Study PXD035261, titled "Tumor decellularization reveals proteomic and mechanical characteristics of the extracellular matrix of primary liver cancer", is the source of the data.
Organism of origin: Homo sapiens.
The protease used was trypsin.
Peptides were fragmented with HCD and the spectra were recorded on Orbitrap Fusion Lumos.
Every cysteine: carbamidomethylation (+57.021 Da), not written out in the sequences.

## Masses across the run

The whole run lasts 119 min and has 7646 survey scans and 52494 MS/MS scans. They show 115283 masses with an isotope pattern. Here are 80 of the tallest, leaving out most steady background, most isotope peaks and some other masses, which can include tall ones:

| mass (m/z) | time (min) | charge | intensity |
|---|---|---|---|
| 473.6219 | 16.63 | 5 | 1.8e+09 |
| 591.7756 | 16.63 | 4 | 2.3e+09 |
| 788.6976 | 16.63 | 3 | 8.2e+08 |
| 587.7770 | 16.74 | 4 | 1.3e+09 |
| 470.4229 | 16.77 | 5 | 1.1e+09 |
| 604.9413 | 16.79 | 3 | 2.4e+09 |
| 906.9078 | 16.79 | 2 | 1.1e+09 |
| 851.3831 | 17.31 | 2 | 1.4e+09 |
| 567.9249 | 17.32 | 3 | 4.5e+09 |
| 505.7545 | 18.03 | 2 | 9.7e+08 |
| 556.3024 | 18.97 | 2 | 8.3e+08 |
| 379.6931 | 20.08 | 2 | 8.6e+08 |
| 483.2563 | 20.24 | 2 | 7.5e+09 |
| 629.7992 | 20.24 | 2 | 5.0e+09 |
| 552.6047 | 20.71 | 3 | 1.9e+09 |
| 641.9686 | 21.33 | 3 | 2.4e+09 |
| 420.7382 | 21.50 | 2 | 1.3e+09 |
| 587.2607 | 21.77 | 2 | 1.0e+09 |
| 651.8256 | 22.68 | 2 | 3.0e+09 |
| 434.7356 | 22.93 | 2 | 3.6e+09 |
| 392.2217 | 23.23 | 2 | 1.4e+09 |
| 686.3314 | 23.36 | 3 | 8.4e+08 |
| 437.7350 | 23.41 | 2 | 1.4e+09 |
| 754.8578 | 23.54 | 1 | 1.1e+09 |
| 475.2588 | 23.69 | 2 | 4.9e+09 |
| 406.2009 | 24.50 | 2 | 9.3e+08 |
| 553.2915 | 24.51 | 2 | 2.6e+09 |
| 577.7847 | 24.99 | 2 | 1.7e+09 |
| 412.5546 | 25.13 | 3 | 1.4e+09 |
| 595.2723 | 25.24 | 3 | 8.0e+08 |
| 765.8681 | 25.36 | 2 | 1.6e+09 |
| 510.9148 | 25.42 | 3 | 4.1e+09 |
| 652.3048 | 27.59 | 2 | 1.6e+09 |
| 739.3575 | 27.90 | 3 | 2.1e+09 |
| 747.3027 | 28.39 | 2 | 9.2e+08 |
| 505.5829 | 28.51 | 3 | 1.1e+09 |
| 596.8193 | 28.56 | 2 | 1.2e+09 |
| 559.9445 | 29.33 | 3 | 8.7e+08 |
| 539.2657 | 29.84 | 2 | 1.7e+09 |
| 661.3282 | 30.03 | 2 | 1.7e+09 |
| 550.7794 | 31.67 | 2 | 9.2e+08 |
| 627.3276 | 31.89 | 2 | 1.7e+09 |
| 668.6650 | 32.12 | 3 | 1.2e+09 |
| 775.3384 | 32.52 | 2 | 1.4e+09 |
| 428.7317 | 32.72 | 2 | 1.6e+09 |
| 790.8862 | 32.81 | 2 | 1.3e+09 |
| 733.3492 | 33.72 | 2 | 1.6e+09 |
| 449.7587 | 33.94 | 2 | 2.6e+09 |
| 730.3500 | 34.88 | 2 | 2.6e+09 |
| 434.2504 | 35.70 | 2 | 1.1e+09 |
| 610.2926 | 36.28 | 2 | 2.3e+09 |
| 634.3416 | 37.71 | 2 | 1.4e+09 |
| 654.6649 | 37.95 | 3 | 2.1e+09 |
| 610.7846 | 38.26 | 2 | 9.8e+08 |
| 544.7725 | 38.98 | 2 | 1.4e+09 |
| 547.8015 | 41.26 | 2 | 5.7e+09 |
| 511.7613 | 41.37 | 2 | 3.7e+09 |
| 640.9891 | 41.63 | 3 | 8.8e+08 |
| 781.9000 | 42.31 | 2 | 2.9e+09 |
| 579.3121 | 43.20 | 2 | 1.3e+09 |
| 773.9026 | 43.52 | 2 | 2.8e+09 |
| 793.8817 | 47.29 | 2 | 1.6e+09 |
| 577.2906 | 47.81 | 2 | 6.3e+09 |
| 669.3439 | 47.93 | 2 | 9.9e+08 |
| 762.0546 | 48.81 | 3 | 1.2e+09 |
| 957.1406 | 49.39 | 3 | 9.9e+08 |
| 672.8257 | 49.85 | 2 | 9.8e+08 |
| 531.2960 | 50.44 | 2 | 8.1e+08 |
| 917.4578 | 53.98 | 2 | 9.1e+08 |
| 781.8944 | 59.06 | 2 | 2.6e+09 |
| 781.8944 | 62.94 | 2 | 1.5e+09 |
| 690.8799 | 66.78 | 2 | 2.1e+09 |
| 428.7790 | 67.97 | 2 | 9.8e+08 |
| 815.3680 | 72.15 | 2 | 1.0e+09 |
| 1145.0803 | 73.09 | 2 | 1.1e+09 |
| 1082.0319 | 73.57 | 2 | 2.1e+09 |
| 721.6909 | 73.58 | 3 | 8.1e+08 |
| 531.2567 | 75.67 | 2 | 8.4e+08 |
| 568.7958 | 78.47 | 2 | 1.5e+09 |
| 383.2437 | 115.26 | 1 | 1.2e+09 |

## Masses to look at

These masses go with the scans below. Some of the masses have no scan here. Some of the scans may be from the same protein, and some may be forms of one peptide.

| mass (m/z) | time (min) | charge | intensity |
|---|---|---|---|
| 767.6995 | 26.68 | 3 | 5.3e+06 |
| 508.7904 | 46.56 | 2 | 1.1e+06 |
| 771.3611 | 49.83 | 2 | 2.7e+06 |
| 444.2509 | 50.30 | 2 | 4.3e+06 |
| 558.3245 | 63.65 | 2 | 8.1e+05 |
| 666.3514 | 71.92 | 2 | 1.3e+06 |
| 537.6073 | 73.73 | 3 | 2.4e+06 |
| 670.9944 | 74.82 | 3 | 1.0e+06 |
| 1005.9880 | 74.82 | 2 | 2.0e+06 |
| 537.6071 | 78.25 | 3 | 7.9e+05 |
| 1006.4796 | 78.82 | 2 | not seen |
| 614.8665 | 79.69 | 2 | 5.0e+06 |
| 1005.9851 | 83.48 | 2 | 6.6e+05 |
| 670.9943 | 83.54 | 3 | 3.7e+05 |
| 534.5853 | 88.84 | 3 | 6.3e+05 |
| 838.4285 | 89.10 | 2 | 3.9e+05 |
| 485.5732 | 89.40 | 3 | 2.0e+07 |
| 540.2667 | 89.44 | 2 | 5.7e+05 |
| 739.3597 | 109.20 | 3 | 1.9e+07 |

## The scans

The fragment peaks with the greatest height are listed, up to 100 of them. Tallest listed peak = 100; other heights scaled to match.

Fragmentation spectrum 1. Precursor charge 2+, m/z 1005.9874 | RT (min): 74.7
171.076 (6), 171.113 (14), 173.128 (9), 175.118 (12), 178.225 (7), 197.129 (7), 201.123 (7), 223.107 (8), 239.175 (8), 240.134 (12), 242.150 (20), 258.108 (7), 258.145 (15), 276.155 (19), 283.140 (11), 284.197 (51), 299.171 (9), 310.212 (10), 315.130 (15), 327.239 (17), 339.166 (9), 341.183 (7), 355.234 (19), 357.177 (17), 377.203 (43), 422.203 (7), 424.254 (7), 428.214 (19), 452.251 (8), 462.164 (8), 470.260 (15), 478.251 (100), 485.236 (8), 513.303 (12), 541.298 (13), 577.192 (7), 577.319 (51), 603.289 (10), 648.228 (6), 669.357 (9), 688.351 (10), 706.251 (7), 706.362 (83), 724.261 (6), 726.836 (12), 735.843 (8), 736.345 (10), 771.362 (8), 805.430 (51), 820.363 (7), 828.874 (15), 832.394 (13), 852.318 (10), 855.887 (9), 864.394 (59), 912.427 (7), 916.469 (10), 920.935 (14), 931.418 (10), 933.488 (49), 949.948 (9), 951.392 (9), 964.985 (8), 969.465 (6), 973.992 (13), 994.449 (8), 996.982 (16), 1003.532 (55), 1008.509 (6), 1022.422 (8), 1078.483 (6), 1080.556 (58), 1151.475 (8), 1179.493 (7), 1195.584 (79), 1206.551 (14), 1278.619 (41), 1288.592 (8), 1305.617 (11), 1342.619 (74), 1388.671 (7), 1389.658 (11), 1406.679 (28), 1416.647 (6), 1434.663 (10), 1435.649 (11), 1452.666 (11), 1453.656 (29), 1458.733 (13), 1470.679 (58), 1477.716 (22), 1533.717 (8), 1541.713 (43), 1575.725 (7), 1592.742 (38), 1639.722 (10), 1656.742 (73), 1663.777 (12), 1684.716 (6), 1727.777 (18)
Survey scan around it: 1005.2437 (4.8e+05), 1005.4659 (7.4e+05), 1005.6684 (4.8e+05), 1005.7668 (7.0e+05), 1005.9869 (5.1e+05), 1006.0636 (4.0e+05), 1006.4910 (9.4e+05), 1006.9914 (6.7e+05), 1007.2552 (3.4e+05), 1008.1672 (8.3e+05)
What each peak is:
mz,ion
276.155,y2
377.203,y3
478.251,y4
577.319,y5
706.362,y6
805.430,y7
933.488,y8
1080.556,y9
1195.584,y10
1342.619,y11
1470.679,y12
735.843,y12++
1541.713,y13
771.362,y13++
1656.742,y14
828.874,y14++
1727.777,y15
864.394,y15++
920.935,y16++
171.113,b2
284.197,b3
355.234,b4
470.260,b5
541.298,b6
669.357,b7
931.418,b9
1078.483,b10
1206.551,b11
1305.617,b12
1434.663,b13
1533.717,b14
258.145,y2-H2O
688.351,y6-H2O
916.469,y8-NH3
1278.619,y11-CH4SO
1406.679,y12-CH4SO
1452.666,y12-H2O
1453.656,y12-NH3
726.836,y12-H2O++
1477.716,y13-CH4SO
1592.742,y14-CH4SO
1639.722,y14-NH3
820.363,y14-NH3++
1663.777,y15-CH4SO
832.394,y15-CH4SO++
855.887,y15-NH3++
912.427,y16-NH3++
452.251,b5-H2O
1288.592,b12-NH3
1416.647,b13-H2O
327.239,a4
513.303,a6
973.992,precursor-CH4SO++
996.982,precursor-H2O++
173.128,VT-CO internal
201.123,VT internal
242.150,GIA internal
258.108,AN(+0.98)A internal
315.130,N(+0.98)AQ internal
339.166,QVE-H2O internal
357.177,QVE internal
462.164,N(+0.98)AQM(+15.99) internal
736.345,y12++ isotope
Peptide call: LGIAN(+0.98)AQM(+15.99)DFQVEVTTEK
Assignment confidence: confident
From: Inter-alpha-trypsin inhibitor heavy chain H3 (ITIH3, Q06033)

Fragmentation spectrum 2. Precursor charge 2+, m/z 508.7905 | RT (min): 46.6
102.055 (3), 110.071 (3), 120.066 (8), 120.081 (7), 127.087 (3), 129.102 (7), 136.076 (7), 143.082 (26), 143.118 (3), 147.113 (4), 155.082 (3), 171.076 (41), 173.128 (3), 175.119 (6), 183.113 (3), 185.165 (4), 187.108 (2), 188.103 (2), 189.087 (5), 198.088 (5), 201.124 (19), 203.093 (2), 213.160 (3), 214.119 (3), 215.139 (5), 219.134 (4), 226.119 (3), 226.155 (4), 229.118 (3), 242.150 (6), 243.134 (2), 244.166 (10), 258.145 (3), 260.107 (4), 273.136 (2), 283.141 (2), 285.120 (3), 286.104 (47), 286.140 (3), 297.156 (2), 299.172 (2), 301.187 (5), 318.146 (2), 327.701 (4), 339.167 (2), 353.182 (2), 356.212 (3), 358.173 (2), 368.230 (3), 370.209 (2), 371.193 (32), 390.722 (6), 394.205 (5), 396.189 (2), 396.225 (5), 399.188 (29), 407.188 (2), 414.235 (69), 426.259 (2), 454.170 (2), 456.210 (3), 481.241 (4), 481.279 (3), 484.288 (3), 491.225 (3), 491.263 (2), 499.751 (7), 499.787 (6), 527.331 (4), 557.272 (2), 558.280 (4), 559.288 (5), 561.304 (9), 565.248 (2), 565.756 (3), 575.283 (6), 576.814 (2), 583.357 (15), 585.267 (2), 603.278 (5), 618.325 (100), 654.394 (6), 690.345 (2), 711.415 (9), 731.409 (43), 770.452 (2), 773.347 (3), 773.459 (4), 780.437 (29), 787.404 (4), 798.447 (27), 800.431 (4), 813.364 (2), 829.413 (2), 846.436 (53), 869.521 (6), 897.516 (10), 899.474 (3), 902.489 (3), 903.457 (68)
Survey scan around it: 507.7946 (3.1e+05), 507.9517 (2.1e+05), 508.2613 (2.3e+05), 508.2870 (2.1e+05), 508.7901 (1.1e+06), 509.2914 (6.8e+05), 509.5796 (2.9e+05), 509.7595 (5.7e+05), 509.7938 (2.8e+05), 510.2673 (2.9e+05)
What each peak is:
mz,ion
120.066,y1
219.134,y2
484.288,b4
583.357,b5
654.394,b6
327.701,b6++
711.415,b7
356.212,b7++
798.447,b8
897.516,b9
102.055,y1-H2O
201.124,y2-H2O
780.437,b8-H2O
390.722,b8-H2O++
770.452,a8
869.521,a9
499.787,precursor-H2O++
Peptide call: RLDVVAGSVT
Assignment confidence: confident
From: EMILIN-1 (EMILIN1, Q9Y6C2)

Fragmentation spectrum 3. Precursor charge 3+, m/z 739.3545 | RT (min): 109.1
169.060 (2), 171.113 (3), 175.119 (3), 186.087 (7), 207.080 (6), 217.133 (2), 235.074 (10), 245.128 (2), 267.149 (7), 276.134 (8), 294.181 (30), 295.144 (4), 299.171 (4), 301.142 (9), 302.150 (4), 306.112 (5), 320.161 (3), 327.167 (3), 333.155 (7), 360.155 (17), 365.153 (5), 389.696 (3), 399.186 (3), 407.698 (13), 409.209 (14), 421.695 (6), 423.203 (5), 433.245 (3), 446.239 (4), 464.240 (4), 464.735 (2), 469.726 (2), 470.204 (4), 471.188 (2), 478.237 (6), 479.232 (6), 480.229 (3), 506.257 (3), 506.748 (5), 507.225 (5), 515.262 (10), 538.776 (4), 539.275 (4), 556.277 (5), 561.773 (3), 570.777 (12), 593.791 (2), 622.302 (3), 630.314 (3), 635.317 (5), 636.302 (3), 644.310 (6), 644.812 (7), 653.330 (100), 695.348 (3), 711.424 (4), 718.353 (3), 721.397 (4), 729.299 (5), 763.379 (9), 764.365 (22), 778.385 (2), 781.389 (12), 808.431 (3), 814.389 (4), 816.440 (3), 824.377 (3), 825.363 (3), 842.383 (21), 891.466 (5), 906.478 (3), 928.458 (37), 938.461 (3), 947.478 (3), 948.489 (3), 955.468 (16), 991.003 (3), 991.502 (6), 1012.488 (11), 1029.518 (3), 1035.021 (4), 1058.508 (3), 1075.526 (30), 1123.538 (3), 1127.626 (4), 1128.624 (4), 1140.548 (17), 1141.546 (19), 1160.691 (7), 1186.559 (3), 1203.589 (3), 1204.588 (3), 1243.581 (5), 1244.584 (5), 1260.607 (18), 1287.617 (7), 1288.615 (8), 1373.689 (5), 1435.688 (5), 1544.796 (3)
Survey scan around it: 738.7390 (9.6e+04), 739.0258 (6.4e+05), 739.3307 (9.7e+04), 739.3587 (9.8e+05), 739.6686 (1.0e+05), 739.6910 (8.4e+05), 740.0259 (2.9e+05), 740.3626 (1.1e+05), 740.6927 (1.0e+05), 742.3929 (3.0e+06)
What each peak is:
mz,ion
294.181,y2
409.209,y3
556.277,y4
653.330,y5
327.167,y5++
781.389,y6
928.458,y7
464.735,y7++
1075.526,y8
1203.589,y9
1260.607,y10
1373.689,y11
991.003,y17++
235.074,b2
306.112,b3
729.299,b7
365.153,b7++
842.383,b8
421.695,b8++
955.468,b9
478.237,b9++
1012.488,b10
506.748,b10++
1140.548,b11
570.777,b11++
1287.617,b12
644.310,b12++
635.317,y5-H2O
636.302,y5-NH3
763.379,y6-H2O
764.365,y6-NH3
1058.508,y8-NH3
1186.559,y9-NH3
1243.581,y10-NH3
778.385,b8-CH4SO
824.377,b8-H2O
825.363,b8-NH3
891.466,b9-CH4SO
469.726,b9-NH3++
948.489,b10-CH4SO
561.773,b11-H2O++
207.080,a2
814.389,a8
171.113,GL internal
186.087,GQ internal
217.133,PF-CO internal
245.128,PF internal
267.149,FF-CO internal
276.134,QF internal
295.144,FF internal
299.171,LGQ internal
333.155,GQF internal
360.155,PFD internal
423.203,QFF internal
446.239,LGQF internal
507.225,PFDF internal
644.812,b12++ isotope
991.502,y17++ isotope
1141.546,b11 isotope
1204.588,y9 isotope
1244.584,y10-NH3 isotope
1288.615,b12 isotope
Peptide call: M(+15.99)SAQTHGLLGQFFQPFDFK picked at isotope +1
Assignment confidence: probable
From: Inter-alpha-trypsin inhibitor heavy chain H3 (ITIH3, Q06033)

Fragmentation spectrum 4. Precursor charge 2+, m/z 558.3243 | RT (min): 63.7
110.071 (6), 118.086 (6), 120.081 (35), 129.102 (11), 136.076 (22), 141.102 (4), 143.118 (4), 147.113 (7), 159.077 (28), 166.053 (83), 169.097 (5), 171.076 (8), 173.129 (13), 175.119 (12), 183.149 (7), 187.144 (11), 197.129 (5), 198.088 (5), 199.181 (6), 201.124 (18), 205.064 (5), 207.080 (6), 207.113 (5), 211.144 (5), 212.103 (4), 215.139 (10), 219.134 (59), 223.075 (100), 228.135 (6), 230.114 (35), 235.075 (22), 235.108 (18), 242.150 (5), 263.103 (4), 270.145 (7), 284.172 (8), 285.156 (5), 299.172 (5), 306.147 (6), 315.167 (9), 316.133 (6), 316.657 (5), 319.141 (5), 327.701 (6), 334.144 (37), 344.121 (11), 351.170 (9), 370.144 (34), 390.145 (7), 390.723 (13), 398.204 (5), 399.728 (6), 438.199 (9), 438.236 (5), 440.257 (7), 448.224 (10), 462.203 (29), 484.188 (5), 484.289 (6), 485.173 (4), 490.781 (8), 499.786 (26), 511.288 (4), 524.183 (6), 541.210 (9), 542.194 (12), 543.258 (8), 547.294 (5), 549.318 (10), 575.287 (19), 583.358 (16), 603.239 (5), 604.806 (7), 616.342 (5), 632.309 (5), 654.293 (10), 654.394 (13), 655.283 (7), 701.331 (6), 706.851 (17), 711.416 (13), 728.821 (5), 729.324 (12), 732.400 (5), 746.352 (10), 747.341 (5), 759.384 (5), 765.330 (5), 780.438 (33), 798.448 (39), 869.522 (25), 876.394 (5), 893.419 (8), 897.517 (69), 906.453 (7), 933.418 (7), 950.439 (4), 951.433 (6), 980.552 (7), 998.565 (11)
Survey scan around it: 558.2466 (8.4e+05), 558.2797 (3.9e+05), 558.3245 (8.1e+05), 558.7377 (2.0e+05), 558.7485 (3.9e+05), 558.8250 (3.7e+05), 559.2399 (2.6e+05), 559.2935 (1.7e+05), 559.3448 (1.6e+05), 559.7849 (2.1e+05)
Compared with scan 2, the neutral mass is about 99.07 Da heavier. Recurring here: scan 2's b4, b5, b6, b6++, b7, b8 and b9. Shifted by that mass: scan 2's y1 to 219.134 (y2 here).
What each peak is:
mz,ion
118.086,y1
219.134,y2
484.289,b4
583.358,b5
654.394,b6
327.701,b6++
711.416,b7
798.448,b8
399.728,b8++
897.517,b9
998.565,b10
499.786,b10++
201.124,y2-H2O
780.438,b8-H2O
390.723,b8-H2O++
440.257,b9-H2O++
980.552,b10-H2O
490.781,b10-H2O++
869.522,a9
549.318,precursor-H2O++
228.135,VAG internal
315.167,VAGS internal
Peptide call: RLDVVAGSVTV
Assignment confidence: confident
From: EMILIN-1 (EMILIN1, Q9Y6C2)

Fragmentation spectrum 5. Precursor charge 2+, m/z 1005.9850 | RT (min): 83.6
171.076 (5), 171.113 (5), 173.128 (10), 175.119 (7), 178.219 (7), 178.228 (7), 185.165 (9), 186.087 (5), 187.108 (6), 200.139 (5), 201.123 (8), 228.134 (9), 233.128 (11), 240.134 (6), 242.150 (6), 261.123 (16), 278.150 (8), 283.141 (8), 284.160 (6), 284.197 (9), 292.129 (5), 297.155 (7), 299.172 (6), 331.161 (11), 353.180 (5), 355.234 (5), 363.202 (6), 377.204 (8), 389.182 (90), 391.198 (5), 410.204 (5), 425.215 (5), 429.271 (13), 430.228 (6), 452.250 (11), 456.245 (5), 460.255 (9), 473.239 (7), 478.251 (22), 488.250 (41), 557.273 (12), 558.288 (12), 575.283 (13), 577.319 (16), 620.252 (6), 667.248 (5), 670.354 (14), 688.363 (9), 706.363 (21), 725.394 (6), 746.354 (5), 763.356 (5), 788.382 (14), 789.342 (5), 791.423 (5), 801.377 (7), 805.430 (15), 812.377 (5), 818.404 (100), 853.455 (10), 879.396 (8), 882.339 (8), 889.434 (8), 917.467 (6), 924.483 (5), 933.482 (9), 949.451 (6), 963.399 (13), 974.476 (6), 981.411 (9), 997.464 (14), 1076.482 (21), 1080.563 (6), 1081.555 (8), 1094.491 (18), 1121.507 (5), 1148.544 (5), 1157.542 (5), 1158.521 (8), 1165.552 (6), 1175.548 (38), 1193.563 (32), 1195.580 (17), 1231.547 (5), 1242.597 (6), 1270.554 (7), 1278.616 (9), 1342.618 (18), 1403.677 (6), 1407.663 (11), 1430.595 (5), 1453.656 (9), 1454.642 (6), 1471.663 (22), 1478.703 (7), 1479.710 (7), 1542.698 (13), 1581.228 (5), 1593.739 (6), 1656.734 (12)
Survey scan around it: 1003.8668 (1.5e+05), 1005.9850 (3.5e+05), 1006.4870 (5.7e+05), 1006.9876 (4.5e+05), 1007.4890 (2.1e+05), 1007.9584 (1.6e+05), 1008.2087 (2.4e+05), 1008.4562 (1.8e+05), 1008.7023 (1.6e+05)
The same precursor as scan 1, but 9 min later. A modification may sit on another residue here, which would move the fragments between the two sites. The peaks in common include that scan's y5, y6, y7, y8, y9, y10, y11 and y14.
What each peak is:
mz,ion
377.204,y3
478.251,y4
577.319,y5
706.363,y6
805.430,y7
933.482,y8
1080.563,y9
1195.580,y10
1342.618,y11
1471.663,y12
1542.698,y13
1656.734,y14
949.451,y17++
171.113,b2
284.197,b3
355.234,b4
1278.616,y11-CH4SO
1407.663,y12-CH4SO
1453.656,y12-H2O
1454.642,y12-NH3
1478.703,y13-CH4SO
452.250,b5-NH3
242.150,GIA internal
299.172,IAN internal
456.245,QVEV internal
1479.710,y13-CH4SO isotope
Peptide call: LGIANAQ(+0.98)M(+15.99)DFQVEVTTEK
Assignment confidence: confident
From: Inter-alpha-trypsin inhibitor heavy chain H3 (ITIH3, Q06033)

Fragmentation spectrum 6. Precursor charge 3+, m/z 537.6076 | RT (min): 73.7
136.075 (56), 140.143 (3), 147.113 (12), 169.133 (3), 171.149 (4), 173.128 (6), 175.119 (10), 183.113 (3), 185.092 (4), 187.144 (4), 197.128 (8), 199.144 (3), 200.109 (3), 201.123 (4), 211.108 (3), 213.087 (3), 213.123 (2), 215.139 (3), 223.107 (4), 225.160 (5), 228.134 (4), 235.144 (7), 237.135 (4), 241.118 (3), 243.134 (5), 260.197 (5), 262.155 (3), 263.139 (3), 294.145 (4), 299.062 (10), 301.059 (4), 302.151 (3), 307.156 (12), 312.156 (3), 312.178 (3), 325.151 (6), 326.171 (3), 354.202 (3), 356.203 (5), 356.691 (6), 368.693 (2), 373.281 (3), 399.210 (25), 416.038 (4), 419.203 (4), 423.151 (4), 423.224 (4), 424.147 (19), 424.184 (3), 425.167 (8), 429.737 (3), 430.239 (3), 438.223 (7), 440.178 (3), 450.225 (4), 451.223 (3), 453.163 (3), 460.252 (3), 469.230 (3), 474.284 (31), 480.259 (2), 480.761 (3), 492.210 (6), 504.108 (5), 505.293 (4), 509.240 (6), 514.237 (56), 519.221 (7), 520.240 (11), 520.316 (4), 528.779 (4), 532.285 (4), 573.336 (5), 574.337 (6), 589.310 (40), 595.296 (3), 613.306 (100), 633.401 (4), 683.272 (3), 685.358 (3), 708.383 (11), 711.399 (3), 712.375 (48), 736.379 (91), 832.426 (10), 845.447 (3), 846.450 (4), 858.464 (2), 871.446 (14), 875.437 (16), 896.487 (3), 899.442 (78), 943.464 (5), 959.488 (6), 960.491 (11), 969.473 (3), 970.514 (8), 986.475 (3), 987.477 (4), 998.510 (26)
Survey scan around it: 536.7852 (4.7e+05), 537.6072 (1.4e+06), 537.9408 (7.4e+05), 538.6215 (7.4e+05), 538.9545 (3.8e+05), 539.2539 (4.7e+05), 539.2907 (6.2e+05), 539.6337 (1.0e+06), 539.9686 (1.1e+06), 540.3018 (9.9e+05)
What each peak is:
mz,ion
175.119,y1
312.178,y2
399.210,y3
200.109,y3++
514.237,y4
613.306,y5
307.156,y5++
712.375,y6
356.691,y6++
875.437,y7
438.223,y7++
419.203,b3
532.285,b4
589.310,b5
736.379,b6
368.693,b6++
899.442,b7
450.225,b7++
998.510,b8
595.296,y5-H2O
708.383,a6
871.446,a7
970.514,a8
171.149,VV-CO internal
199.144,VV internal
235.144,YV-CO internal
263.139,YV internal
136.075,imm Y
Peptide call: RDFLGFYVVDSHR
Assignment confidence: confident
From: Inter-alpha-trypsin inhibitor heavy chain H3 (ITIH3, Q06033)

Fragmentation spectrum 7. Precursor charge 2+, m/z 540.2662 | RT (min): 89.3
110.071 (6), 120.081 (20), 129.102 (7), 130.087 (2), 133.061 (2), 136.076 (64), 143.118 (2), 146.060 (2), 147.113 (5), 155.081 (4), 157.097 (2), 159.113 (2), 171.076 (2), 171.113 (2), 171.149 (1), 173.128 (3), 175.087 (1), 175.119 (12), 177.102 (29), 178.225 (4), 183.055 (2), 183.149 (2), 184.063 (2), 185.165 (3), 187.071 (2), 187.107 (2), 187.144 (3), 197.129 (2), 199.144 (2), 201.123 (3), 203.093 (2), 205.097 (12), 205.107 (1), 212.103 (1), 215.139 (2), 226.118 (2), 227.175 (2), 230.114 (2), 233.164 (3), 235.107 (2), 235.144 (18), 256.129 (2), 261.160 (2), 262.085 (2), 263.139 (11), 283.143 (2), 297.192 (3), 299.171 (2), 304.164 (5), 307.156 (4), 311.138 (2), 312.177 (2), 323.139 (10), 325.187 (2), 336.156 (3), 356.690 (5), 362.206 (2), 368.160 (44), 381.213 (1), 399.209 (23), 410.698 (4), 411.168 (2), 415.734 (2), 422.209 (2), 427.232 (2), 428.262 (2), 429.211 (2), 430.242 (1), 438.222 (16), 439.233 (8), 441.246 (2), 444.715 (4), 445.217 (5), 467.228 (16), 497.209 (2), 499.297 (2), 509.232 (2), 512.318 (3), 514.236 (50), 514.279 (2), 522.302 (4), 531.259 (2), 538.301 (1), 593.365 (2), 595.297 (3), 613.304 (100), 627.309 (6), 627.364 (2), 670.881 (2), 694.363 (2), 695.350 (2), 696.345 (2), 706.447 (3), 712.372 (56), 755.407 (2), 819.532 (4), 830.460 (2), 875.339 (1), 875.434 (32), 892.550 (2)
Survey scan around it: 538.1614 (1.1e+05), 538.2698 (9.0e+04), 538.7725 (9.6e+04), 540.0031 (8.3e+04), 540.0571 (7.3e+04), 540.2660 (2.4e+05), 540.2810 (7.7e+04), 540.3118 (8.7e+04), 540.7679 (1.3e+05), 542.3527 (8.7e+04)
Relative to scan 6, this peptide measures about 531.28 Da lighter. Recurring here: scan 6's y3, y4, y5, y5++, y6, y6++, y7 and y7++. Moved by the same mass: scan 6's b6 to 205.097 (b2 here), b7 to 368.160 (b3 here), b8 to 467.228 (b4 here).
What each peak is:
mz,ion
175.119,y1
312.177,y2
399.209,y3
514.236,y4
613.304,y5
307.156,y5++
712.372,y6
356.690,y6++
875.434,y7
438.222,y7++
205.097,b2
368.160,b3
467.228,b4
497.209,y4-NH3
595.297,y5-H2O
694.363,y6-H2O
695.350,y6-NH3
429.211,y7-H2O++
177.102,a2
439.233,a4
531.259,precursor-H2O++
171.149,VV-CO internal
199.144,VV internal
235.144,YV-CO internal
263.139,YV internal
283.143,FY-CO internal
311.138,FY internal
362.206,YVV internal
110.071,imm H
120.081,imm F
136.076,imm Y
Peptide call: GFYVVDSHR
Assignment confidence: confident
From: Inter-alpha-trypsin inhibitor heavy chain H3 (ITIH3, Q06033)

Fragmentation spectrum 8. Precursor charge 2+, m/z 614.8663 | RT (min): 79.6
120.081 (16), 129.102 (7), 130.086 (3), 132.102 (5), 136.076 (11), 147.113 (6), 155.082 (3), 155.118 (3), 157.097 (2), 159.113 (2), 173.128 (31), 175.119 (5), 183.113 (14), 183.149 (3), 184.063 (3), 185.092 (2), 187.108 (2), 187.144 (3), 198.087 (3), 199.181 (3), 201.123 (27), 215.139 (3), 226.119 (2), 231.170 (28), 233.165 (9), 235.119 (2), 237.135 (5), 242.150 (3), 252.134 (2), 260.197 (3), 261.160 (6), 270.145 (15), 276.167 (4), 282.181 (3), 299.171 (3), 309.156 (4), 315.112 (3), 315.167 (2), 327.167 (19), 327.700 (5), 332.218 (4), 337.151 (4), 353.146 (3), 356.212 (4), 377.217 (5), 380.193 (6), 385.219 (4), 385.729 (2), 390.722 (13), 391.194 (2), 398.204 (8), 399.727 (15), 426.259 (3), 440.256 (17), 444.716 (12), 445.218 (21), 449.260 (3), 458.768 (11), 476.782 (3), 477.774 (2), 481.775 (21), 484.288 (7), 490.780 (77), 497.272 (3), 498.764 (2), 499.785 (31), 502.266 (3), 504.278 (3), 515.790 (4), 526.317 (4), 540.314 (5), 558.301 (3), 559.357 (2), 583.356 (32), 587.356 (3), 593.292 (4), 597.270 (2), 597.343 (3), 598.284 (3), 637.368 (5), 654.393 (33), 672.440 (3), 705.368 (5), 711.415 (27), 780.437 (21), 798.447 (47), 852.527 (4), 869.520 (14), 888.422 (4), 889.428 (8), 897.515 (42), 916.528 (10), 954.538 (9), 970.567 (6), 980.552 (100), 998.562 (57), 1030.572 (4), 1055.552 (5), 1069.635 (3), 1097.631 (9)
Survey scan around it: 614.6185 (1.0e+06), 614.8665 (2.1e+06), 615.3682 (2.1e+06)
Compared with scan 4, this peptide measures about 113.08 Da heavier. Shared peaks include scan 4's b6, b6++, b7, b8, b8++, b9, b10 and b10++. Moved by the same mass: that scan's y1 to 231.170 (y2 here), y2 to 332.218 (y3 here).
What each peak is:
mz,ion
132.102,y1
231.170,y2
332.218,y3
385.219,b3
484.288,b4
583.356,b5
654.393,b6
327.700,b6++
711.415,b7
356.212,b7++
798.447,b8
399.727,b8++
897.515,b9
449.260,b9++
998.562,b10
499.785,b10++
1097.631,b11
637.368,b6-NH3
780.437,b8-H2O
390.722,b8-H2O++
440.256,b9-H2O++
980.552,b10-H2O
490.780,b10-H2O++
540.314,b11-H2O++
869.520,a9
970.567,a10
1069.635,a11
159.113,SV-CO internal
173.128,VT-CO internal
183.113,VT-H2O internal
187.108,SV internal
201.123,VT internal
315.167,VAGS internal
Peptide call: RLDVVAGSVTVL
Assignment confidence: confident
From: EMILIN-1 (EMILIN1, Q9Y6C2)

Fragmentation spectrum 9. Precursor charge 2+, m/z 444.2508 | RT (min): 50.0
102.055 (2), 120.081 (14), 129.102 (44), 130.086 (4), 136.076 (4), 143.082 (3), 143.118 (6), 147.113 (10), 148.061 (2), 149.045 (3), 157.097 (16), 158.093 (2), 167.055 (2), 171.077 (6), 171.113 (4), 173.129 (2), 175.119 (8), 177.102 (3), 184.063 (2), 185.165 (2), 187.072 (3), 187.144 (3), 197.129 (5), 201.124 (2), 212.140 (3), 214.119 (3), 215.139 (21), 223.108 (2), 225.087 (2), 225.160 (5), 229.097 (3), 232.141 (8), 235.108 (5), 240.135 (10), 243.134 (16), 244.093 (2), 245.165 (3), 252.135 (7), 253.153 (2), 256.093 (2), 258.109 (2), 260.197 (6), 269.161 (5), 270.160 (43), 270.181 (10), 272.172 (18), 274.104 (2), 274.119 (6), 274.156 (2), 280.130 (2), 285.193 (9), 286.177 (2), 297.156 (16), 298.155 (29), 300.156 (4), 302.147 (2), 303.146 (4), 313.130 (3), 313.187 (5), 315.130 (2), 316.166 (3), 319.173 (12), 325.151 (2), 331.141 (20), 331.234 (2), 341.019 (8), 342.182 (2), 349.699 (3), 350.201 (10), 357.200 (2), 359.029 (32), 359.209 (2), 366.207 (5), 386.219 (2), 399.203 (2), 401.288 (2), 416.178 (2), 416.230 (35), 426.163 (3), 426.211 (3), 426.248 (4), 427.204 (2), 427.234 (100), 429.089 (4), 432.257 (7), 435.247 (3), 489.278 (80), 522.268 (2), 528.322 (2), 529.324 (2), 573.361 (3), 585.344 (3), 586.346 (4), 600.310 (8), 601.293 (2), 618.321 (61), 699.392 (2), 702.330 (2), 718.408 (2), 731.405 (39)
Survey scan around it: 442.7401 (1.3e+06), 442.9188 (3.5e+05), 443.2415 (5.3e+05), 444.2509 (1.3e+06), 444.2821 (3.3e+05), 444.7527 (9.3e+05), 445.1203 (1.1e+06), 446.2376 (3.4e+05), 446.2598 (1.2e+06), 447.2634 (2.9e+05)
What each peak is:
mz,ion
175.119,y1
232.141,y2
319.173,y3
432.257,y4
489.278,y5
618.321,y6
731.405,y7
366.207,y7++
157.097,b2
270.181,b3
158.093,y1-NH3
302.147,y3-NH3
600.310,y6-H2O
601.293,y6-NH3
357.200,y7-H2O++
129.102,a2
435.247,precursor-H2O++
300.156,LQ(+0.98)G internal
Peptide call: GVLQ(+0.98)GLSGR
Assignment confidence: confident
From: EMILIN-1 (EMILIN1, Q9Y6C2)

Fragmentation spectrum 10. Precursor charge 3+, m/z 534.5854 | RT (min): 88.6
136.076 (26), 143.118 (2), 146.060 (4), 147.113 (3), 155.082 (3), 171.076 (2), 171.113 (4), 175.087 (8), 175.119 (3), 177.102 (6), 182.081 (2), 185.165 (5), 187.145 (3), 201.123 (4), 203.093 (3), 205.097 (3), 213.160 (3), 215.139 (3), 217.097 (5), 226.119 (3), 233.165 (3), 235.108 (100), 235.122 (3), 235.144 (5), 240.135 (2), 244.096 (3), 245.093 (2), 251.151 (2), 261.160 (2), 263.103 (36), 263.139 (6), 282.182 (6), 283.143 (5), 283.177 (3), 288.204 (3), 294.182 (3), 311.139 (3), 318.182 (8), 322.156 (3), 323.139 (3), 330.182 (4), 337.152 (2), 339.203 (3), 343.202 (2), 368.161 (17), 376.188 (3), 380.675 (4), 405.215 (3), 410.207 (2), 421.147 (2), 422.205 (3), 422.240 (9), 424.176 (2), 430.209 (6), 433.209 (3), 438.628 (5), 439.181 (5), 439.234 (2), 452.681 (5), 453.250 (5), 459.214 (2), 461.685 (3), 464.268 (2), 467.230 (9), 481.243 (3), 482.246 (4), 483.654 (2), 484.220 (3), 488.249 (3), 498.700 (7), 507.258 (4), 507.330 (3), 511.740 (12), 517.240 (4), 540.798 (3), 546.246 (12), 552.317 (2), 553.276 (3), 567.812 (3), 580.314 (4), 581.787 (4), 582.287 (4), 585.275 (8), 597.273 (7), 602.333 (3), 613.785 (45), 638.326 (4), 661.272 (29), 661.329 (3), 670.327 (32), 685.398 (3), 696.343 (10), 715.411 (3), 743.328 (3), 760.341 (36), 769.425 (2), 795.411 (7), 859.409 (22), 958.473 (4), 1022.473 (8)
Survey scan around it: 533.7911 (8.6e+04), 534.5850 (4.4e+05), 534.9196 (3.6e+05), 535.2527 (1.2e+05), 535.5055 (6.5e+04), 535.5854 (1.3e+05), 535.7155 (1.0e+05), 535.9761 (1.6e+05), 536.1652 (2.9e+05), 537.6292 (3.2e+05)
What each peak is:
mz,ion
322.156,y2
459.214,y3
546.246,y4
661.272,y5
760.341,y6
380.675,y6++
859.409,y7
430.209,y7++
1022.473,y8
511.740,y8++
585.275,y9++
613.785,y10++
670.327,y11++
263.103,b2
376.188,b3
433.209,b4
482.246,y4-CH4SO
597.273,y5-CH4SO
696.343,y6-CH4SO
795.411,y7-CH4SO
958.473,y8-CH4SO
553.276,y9-CH4SO++
581.787,y10-CH4SO++
638.326,y11-CH4SO++
661.329,y11-H2O++
245.093,b2-H2O
235.108,a2
405.215,a4
143.118,LG-CO internal
171.113,LG internal
177.102,GF-CO internal
205.097,GF internal
233.165,FL-CO internal
235.144,YV-CO internal
261.160,FL internal
263.139,YV internal
283.143,FY-CO internal
311.139,FY internal
318.182,FLG internal
368.161,GFY internal
410.207,FYV internal
467.230,GFYV internal
481.243,LGFY internal
136.076,imm Y
582.287,y10-CH4SO++ isotope
Peptide call: DFLGFYVVDSHRM(+15.99)
Assignment confidence: confident
From: Inter-alpha-trypsin inhibitor heavy chain H3 (ITIH3, Q06033)

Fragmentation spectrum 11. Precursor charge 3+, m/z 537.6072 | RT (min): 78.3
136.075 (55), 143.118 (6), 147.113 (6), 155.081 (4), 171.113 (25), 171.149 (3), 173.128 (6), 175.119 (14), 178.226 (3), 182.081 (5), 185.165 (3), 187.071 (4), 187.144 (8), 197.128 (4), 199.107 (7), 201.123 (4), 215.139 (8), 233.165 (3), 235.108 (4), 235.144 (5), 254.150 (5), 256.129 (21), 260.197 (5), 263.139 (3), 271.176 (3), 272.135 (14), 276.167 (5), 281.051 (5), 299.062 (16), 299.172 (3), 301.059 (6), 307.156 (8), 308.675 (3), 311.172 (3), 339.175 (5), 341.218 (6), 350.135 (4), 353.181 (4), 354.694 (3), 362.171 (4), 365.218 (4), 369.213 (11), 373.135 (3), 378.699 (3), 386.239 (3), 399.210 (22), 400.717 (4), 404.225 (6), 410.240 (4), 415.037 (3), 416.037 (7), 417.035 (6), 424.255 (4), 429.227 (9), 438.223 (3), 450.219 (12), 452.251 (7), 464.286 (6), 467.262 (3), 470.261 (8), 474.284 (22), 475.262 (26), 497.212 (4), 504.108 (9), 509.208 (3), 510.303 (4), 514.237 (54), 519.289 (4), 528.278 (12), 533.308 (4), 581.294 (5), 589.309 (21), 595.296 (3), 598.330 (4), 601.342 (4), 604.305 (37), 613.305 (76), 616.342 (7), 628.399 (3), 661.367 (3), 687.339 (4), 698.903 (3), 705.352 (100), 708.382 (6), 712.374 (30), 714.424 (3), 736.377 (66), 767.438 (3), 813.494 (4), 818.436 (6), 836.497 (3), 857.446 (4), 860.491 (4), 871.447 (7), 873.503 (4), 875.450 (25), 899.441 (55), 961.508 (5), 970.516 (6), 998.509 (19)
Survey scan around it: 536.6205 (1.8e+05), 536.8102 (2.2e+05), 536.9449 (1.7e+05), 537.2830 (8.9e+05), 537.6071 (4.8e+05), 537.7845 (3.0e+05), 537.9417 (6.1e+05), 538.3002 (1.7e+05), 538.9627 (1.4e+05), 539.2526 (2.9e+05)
The same precursor as scan 6, but 5 min later. The peaks in common include scan 6's b8, y1, y3, y4, y5, y5++, y6 and y7++.
What each peak is:
mz,ion
175.119,y1
399.210,y3
514.237,y4
613.305,y5
307.156,y5++
712.374,y6
438.223,y7++
272.135,b2
589.309,b5
736.377,b6
899.441,b7
450.219,b7++
998.509,b8
497.212,y4-NH3
595.296,y5-H2O
708.382,a6
871.447,a7
970.516,a8
143.118,LG-CO internal
171.113,LG internal
235.144,YV-CO internal
263.139,YV internal
136.075,imm Y
Peptide call: RDFLGFYVVDSHR
Assignment confidence: confident
From: Inter-alpha-trypsin inhibitor heavy chain H3 (ITIH3, Q06033)

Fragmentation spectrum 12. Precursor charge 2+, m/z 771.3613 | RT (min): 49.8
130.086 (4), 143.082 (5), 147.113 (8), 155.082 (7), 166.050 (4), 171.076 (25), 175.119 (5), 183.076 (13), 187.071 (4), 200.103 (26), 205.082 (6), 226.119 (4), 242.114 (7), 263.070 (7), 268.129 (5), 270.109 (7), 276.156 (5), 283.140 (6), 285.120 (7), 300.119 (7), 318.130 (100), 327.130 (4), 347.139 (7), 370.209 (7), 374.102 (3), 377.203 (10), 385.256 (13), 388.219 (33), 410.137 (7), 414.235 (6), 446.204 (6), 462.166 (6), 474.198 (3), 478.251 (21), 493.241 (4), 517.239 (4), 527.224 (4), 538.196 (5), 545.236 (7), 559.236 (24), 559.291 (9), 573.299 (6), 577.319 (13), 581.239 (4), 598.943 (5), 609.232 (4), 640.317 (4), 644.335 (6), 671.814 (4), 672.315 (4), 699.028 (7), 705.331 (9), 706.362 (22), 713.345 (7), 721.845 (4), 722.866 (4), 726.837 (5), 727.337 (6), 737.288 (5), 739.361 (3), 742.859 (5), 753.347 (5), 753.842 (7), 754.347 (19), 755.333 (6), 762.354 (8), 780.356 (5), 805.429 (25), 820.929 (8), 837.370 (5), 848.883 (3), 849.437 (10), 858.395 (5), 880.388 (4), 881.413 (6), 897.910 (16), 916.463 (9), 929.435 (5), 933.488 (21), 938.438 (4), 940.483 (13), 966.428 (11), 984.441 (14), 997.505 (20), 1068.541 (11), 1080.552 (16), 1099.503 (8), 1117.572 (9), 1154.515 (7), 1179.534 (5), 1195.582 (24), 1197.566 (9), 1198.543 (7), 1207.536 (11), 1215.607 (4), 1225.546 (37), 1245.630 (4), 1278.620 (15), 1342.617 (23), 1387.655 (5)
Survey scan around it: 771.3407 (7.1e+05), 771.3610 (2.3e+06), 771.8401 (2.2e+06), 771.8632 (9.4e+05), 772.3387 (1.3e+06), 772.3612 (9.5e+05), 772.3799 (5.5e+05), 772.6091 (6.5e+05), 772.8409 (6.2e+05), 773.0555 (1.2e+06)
Relative to scan 5, the neutral mass is about 469.25 Da lighter. Recurring here: that scan's y4, y5, y6, y7, y8, y9, y10 and y11.
What each peak is:
mz,ion
147.113,y1
276.156,y2
377.203,y3
478.251,y4
577.319,y5
706.362,y6
805.429,y7
933.488,y8
1080.552,y9
1195.582,y10
1342.617,y11
671.814,y11++
200.103,b2
347.139,b3
462.166,b4
609.232,b5
737.288,b6
130.086,y1-NH3
916.463,y8-NH3
1278.620,y11-CH4SO
726.837,y12-H2O++
183.076,b2-NH3
283.140,b3-CH4SO
545.236,b5-CH4SO
581.239,a5
739.361,precursor-CH4SO++
762.354,precursor-H2O++
410.137,M(+15.99)DF internal
538.196,QM(+15.99)DF internal
672.315,y11++ isotope
727.337,y12-H2O++ isotope
Peptide call: AQM(+15.99)DFQVEVTTEK
Assignment confidence: confident
From: Inter-alpha-trypsin inhibitor heavy chain H3 (ITIH3, Q06033)

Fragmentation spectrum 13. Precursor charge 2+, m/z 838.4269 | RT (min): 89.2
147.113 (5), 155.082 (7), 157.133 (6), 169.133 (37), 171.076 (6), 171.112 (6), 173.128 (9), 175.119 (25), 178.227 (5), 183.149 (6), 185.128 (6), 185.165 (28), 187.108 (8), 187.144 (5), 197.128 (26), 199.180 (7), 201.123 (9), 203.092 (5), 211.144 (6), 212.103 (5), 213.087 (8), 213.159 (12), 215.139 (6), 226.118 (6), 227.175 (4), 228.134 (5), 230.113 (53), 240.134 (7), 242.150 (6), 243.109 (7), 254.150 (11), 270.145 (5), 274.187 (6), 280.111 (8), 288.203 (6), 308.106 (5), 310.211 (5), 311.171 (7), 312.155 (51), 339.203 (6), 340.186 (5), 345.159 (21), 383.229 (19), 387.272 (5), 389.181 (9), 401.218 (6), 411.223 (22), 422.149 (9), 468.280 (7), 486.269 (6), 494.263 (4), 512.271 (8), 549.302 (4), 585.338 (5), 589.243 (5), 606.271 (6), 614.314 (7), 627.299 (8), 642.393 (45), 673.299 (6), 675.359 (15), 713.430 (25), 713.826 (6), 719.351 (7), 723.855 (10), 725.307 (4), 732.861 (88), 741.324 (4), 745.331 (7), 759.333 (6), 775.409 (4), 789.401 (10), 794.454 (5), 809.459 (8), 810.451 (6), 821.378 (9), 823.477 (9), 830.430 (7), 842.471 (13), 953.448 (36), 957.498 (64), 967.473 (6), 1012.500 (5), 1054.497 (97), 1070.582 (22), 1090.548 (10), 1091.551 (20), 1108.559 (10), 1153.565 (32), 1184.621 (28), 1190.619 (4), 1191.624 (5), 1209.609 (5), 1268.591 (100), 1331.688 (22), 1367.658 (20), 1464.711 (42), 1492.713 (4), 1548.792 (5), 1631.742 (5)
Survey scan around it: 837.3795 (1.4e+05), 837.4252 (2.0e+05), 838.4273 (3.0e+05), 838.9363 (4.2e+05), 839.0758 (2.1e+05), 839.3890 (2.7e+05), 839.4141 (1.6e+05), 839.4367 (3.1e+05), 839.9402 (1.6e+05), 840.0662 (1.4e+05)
What each peak is:
mz,ion
175.119,y1
288.203,y2
387.272,y3
642.393,y6
713.430,y7
842.471,y8
957.498,y9
1070.582,y10
1184.621,y11
1331.688,y12
185.128,b2
345.159,b3
606.271,b5
719.351,b6
589.243,b5-NH3
157.133,a2
226.118,APG internal
422.149,CFN internal
468.280,PGTVL internal
Peptide call: ALCFNIDEAPGTVLR
Assignment confidence: confident
From: Inter-alpha-trypsin inhibitor heavy chain H3 (ITIH3, Q06033)

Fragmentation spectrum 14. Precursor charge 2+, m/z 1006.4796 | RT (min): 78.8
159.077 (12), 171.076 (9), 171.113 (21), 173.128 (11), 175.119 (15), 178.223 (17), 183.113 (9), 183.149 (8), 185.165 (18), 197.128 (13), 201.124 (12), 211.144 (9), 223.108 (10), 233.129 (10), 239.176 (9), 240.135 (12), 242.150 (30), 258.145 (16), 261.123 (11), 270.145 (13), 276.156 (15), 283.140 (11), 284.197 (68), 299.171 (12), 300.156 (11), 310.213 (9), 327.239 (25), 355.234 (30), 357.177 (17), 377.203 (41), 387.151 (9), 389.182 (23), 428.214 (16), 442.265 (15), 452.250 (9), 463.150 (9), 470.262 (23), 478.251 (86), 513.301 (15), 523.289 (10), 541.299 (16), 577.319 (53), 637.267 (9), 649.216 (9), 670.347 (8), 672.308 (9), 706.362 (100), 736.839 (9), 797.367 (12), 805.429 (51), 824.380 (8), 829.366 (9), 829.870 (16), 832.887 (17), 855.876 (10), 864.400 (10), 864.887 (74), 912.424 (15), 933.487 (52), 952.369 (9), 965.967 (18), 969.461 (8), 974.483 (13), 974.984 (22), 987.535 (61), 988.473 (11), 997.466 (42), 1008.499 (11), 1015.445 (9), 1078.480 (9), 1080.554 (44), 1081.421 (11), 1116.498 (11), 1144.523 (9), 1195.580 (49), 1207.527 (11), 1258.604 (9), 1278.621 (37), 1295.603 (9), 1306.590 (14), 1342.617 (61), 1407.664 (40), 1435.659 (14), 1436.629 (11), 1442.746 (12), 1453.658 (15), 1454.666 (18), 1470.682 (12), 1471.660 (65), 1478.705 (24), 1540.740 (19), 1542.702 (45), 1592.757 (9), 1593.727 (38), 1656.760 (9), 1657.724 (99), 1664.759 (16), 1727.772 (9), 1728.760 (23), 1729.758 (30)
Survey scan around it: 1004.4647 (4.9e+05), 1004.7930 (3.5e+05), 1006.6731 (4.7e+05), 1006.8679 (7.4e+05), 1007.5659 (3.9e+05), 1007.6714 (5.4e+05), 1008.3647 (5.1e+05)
Relative to scan 1, the neutral mass is about 0.98 Da heavier. Shared peaks include that scan's y4, y5, y6, y7, y8, y9, y10 and y11. Shifted by that mass: that scan's b7 to 670.347, b11 to 1207.527, b12 to 1306.590, y12 to 1471.660, y13 to 1542.702.
What each peak is:
mz,ion
276.156,y2
377.203,y3
478.251,y4
577.319,y5
706.362,y6
805.429,y7
933.487,y8
1080.554,y9
1195.580,y10
1342.617,y11
1471.660,y12
1542.702,y13
1657.724,y14
829.366,y14++
1728.760,y15
864.887,y15++
171.113,b2
284.197,b3
355.234,b4
470.262,b5
541.299,b6
670.347,b7
1207.527,b11
1306.590,b12
258.145,y2-H2O
1278.621,y11-CH4SO
1407.664,y12-CH4SO
1453.658,y12-H2O
1478.705,y13-CH4SO
1593.727,y14-CH4SO
797.367,y14-CH4SO++
1664.759,y15-CH4SO
832.887,y15-CH4SO++
855.876,y15-H2O++
912.424,y16-H2O++
452.250,b5-H2O
523.289,b6-H2O
327.239,a4
442.265,a5
513.301,a6
974.483,precursor-CH4SO++
997.466,precursor-H2O++
173.128,VT-CO internal
183.113,VT-H2O internal
201.124,VT internal
242.150,GIA internal
300.156,IAN(+0.98) internal
357.177,QVE internal
387.151,AN(+0.98)AQ(+0.98) internal
463.150,N(+0.98)AQ(+0.98)M(+15.99) internal
829.870,y14++ isotope
974.984,precursor-CH4SO++ isotope
1454.666,y12-H2O isotope
1729.758,y15 isotope
Peptide call: LGIAN(+0.98)AQ(+0.98)M(+15.99)DFQVEVTTEK
Assignment confidence: confident
From: Inter-alpha-trypsin inhibitor heavy chain H3 (ITIH3, Q06033)

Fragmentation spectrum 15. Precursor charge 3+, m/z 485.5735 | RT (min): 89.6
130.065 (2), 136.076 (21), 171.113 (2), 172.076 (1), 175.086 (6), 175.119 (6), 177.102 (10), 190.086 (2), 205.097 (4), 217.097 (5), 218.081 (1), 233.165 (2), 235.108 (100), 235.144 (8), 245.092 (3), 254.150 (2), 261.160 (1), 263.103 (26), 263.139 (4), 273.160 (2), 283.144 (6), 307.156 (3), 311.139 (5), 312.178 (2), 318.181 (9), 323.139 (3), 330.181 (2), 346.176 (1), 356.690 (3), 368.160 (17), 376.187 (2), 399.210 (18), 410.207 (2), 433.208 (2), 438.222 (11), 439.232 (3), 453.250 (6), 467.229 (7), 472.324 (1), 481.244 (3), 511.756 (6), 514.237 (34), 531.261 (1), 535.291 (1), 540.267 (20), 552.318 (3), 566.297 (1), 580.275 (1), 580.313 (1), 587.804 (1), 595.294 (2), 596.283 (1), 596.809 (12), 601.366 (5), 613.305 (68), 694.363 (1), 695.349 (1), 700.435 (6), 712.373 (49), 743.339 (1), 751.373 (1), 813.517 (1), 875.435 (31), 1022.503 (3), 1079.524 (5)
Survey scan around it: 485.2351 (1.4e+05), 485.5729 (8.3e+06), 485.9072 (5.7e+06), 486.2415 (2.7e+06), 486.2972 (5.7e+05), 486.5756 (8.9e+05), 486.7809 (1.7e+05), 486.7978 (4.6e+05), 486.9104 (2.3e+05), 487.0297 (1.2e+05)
Relative to scan 11, this peptide measures about 156.10 Da lighter. Recurring here: that scan's y1, y3, y4, y5, y5++, y6 and y7++. Moved by the same mass: scan 11's b5 to 433.208 (b4 here), b6 to 580.275 (b5 here), b7 to 743.339 (b6 here).
What each peak is:
mz,ion
175.119,y1
312.178,y2
399.210,y3
514.237,y4
613.305,y5
307.156,y5++
712.373,y6
356.690,y6++
875.435,y7
438.222,y7++
1022.503,y8
511.756,y8++
1079.524,y9
540.267,y9++
596.809,y10++
263.103,b2
376.187,b3
433.208,b4
580.275,b5
743.339,b6
595.294,y5-H2O
596.283,y5-NH3
694.363,y6-H2O
695.349,y6-NH3
531.261,y9-H2O++
587.804,y10-H2O++
245.092,b2-H2O
235.108,a2
171.113,LG internal
177.102,GF-CO internal
205.097,GF internal
233.165,FL-CO internal
235.144,YV-CO internal
261.160,FL internal
263.139,YV internal
283.144,FY-CO internal
311.139,FY internal
318.181,FLG internal
368.160,GFY internal
410.207,FYV internal
467.229,GFYV internal
481.244,LGFY internal
136.076,imm Y
Peptide call: DFLGFYVVDSHR
Assignment confidence: confident
From: Inter-alpha-trypsin inhibitor heavy chain H3 (ITIH3, Q06033)

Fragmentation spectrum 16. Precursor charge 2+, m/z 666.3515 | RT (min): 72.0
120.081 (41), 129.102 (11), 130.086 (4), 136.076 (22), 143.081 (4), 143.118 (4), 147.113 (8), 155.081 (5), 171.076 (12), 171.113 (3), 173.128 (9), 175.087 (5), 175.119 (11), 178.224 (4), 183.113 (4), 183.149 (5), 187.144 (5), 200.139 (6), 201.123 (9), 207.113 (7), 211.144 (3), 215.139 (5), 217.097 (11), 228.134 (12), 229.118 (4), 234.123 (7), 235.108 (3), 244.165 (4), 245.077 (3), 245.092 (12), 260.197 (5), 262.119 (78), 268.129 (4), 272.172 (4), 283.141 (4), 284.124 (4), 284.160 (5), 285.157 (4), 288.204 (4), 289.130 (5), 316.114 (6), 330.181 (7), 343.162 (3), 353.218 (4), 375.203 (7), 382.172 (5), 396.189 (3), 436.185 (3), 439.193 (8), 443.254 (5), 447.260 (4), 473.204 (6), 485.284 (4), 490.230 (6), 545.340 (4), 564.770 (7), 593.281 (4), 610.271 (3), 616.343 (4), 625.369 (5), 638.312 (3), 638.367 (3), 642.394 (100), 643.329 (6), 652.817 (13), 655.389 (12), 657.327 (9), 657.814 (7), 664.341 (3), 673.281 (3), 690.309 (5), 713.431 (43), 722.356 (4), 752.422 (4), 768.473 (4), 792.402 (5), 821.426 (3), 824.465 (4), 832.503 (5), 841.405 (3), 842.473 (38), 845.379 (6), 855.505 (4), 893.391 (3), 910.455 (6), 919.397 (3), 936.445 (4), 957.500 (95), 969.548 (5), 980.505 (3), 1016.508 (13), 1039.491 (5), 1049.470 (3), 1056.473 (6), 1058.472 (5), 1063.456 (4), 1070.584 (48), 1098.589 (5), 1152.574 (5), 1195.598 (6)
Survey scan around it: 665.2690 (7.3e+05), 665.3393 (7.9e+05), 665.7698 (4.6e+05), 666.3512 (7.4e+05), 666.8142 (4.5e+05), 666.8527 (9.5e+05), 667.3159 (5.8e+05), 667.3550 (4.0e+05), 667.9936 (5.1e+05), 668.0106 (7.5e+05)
Against scan 13, the neutral mass is about 344.15 Da lighter. Shared peaks include scan 13's y1, y2, y6, y7, y8, y9 and y10. Shifted by that mass: scan 13's b5 to 262.119 (b2 here), b6 to 375.203 (b3 here).
What each peak is:
mz,ion
175.119,y1
288.204,y2
545.340,y5
642.394,y6
713.431,y7
842.473,y8
957.500,y9
1070.584,y10
262.119,b2
375.203,b3
490.230,b4
690.309,b6
625.369,y6-NH3
824.465,y8-H2O
245.092,b2-NH3
473.204,b4-NH3
673.281,b6-NH3
234.123,a2
155.081,PG internal
173.128,TV-CO internal
183.113,TV-H2O internal
200.139,NI-CO internal
201.123,TV internal
228.134,NI internal
229.118,ID internal
245.077,DE internal
316.114,DEA internal
343.162,NID internal
120.081,imm F
Peptide call: FNIDEAPGTVLR
Assignment confidence: confident
From: Inter-alpha-trypsin inhibitor heavy chain H3 (ITIH3, Q06033)

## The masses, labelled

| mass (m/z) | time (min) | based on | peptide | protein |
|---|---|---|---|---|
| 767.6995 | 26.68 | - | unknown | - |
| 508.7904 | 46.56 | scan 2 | RLDVVAGSVT | EMILIN1 |
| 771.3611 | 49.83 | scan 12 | AQM(+15.99)DFQVEVTTEK | ITIH3 |
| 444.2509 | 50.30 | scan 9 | GVLQ(+0.98)GLSGR | EMILIN1 |
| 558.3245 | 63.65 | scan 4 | RLDVVAGSVTV | EMILIN1 |
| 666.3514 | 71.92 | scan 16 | FNIDEAPGTVLR | ITIH3 |
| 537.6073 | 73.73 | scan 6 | RDFLGFYVVDSHR | ITIH3 |
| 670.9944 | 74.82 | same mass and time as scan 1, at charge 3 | LGIAN(+0.98)AQM(+15.99)DFQVEVTTEK | ITIH3 |
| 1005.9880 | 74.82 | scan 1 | LGIAN(+0.98)AQM(+15.99)DFQVEVTTEK | ITIH3 |
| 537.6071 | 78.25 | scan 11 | RDFLGFYVVDSHR | ITIH3 |
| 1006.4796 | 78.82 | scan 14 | LGIAN(+0.98)AQ(+0.98)M(+15.99)DFQVEVTTEK | ITIH3 |
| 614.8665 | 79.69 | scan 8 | RLDVVAGSVTVL | EMILIN1 |
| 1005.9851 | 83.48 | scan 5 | LGIANAQ(+0.98)M(+15.99)DFQVEVTTEK | ITIH3 |
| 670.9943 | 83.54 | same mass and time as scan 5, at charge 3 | LGIANAQ(+0.98)M(+15.99)DFQVEVTTEK | ITIH3 |
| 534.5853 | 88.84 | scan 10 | DFLGFYVVDSHRM(+15.99) | ITIH3 |
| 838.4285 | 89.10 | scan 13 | ALCFNIDEAPGTVLR | ITIH3 |
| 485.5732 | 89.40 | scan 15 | DFLGFYVVDSHR | ITIH3 |
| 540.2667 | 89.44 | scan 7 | GFYVVDSHR | ITIH3 |
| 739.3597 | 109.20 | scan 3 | M(+15.99)SAQTHGLLGQFFQPFDFK picked at isotope +1 | ITIH3 |

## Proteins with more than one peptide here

- Scans 1, 3, 5, 6, 7, 10, 11, 12, 13, 14, 15 and 16: 9 peptides of Inter-alpha-trypsin inhibitor heavy chain H3 (ITIH3, Q06033). These scans cover residues 664-678, 713-730 and 789-820 of its 890 residues.
- Scans 2, 4, 8 and 9: 4 peptides of EMILIN-1 (EMILIN1, Q9Y6C2). These scans cover residues 197-205 and 368-379 of its 1016 residues.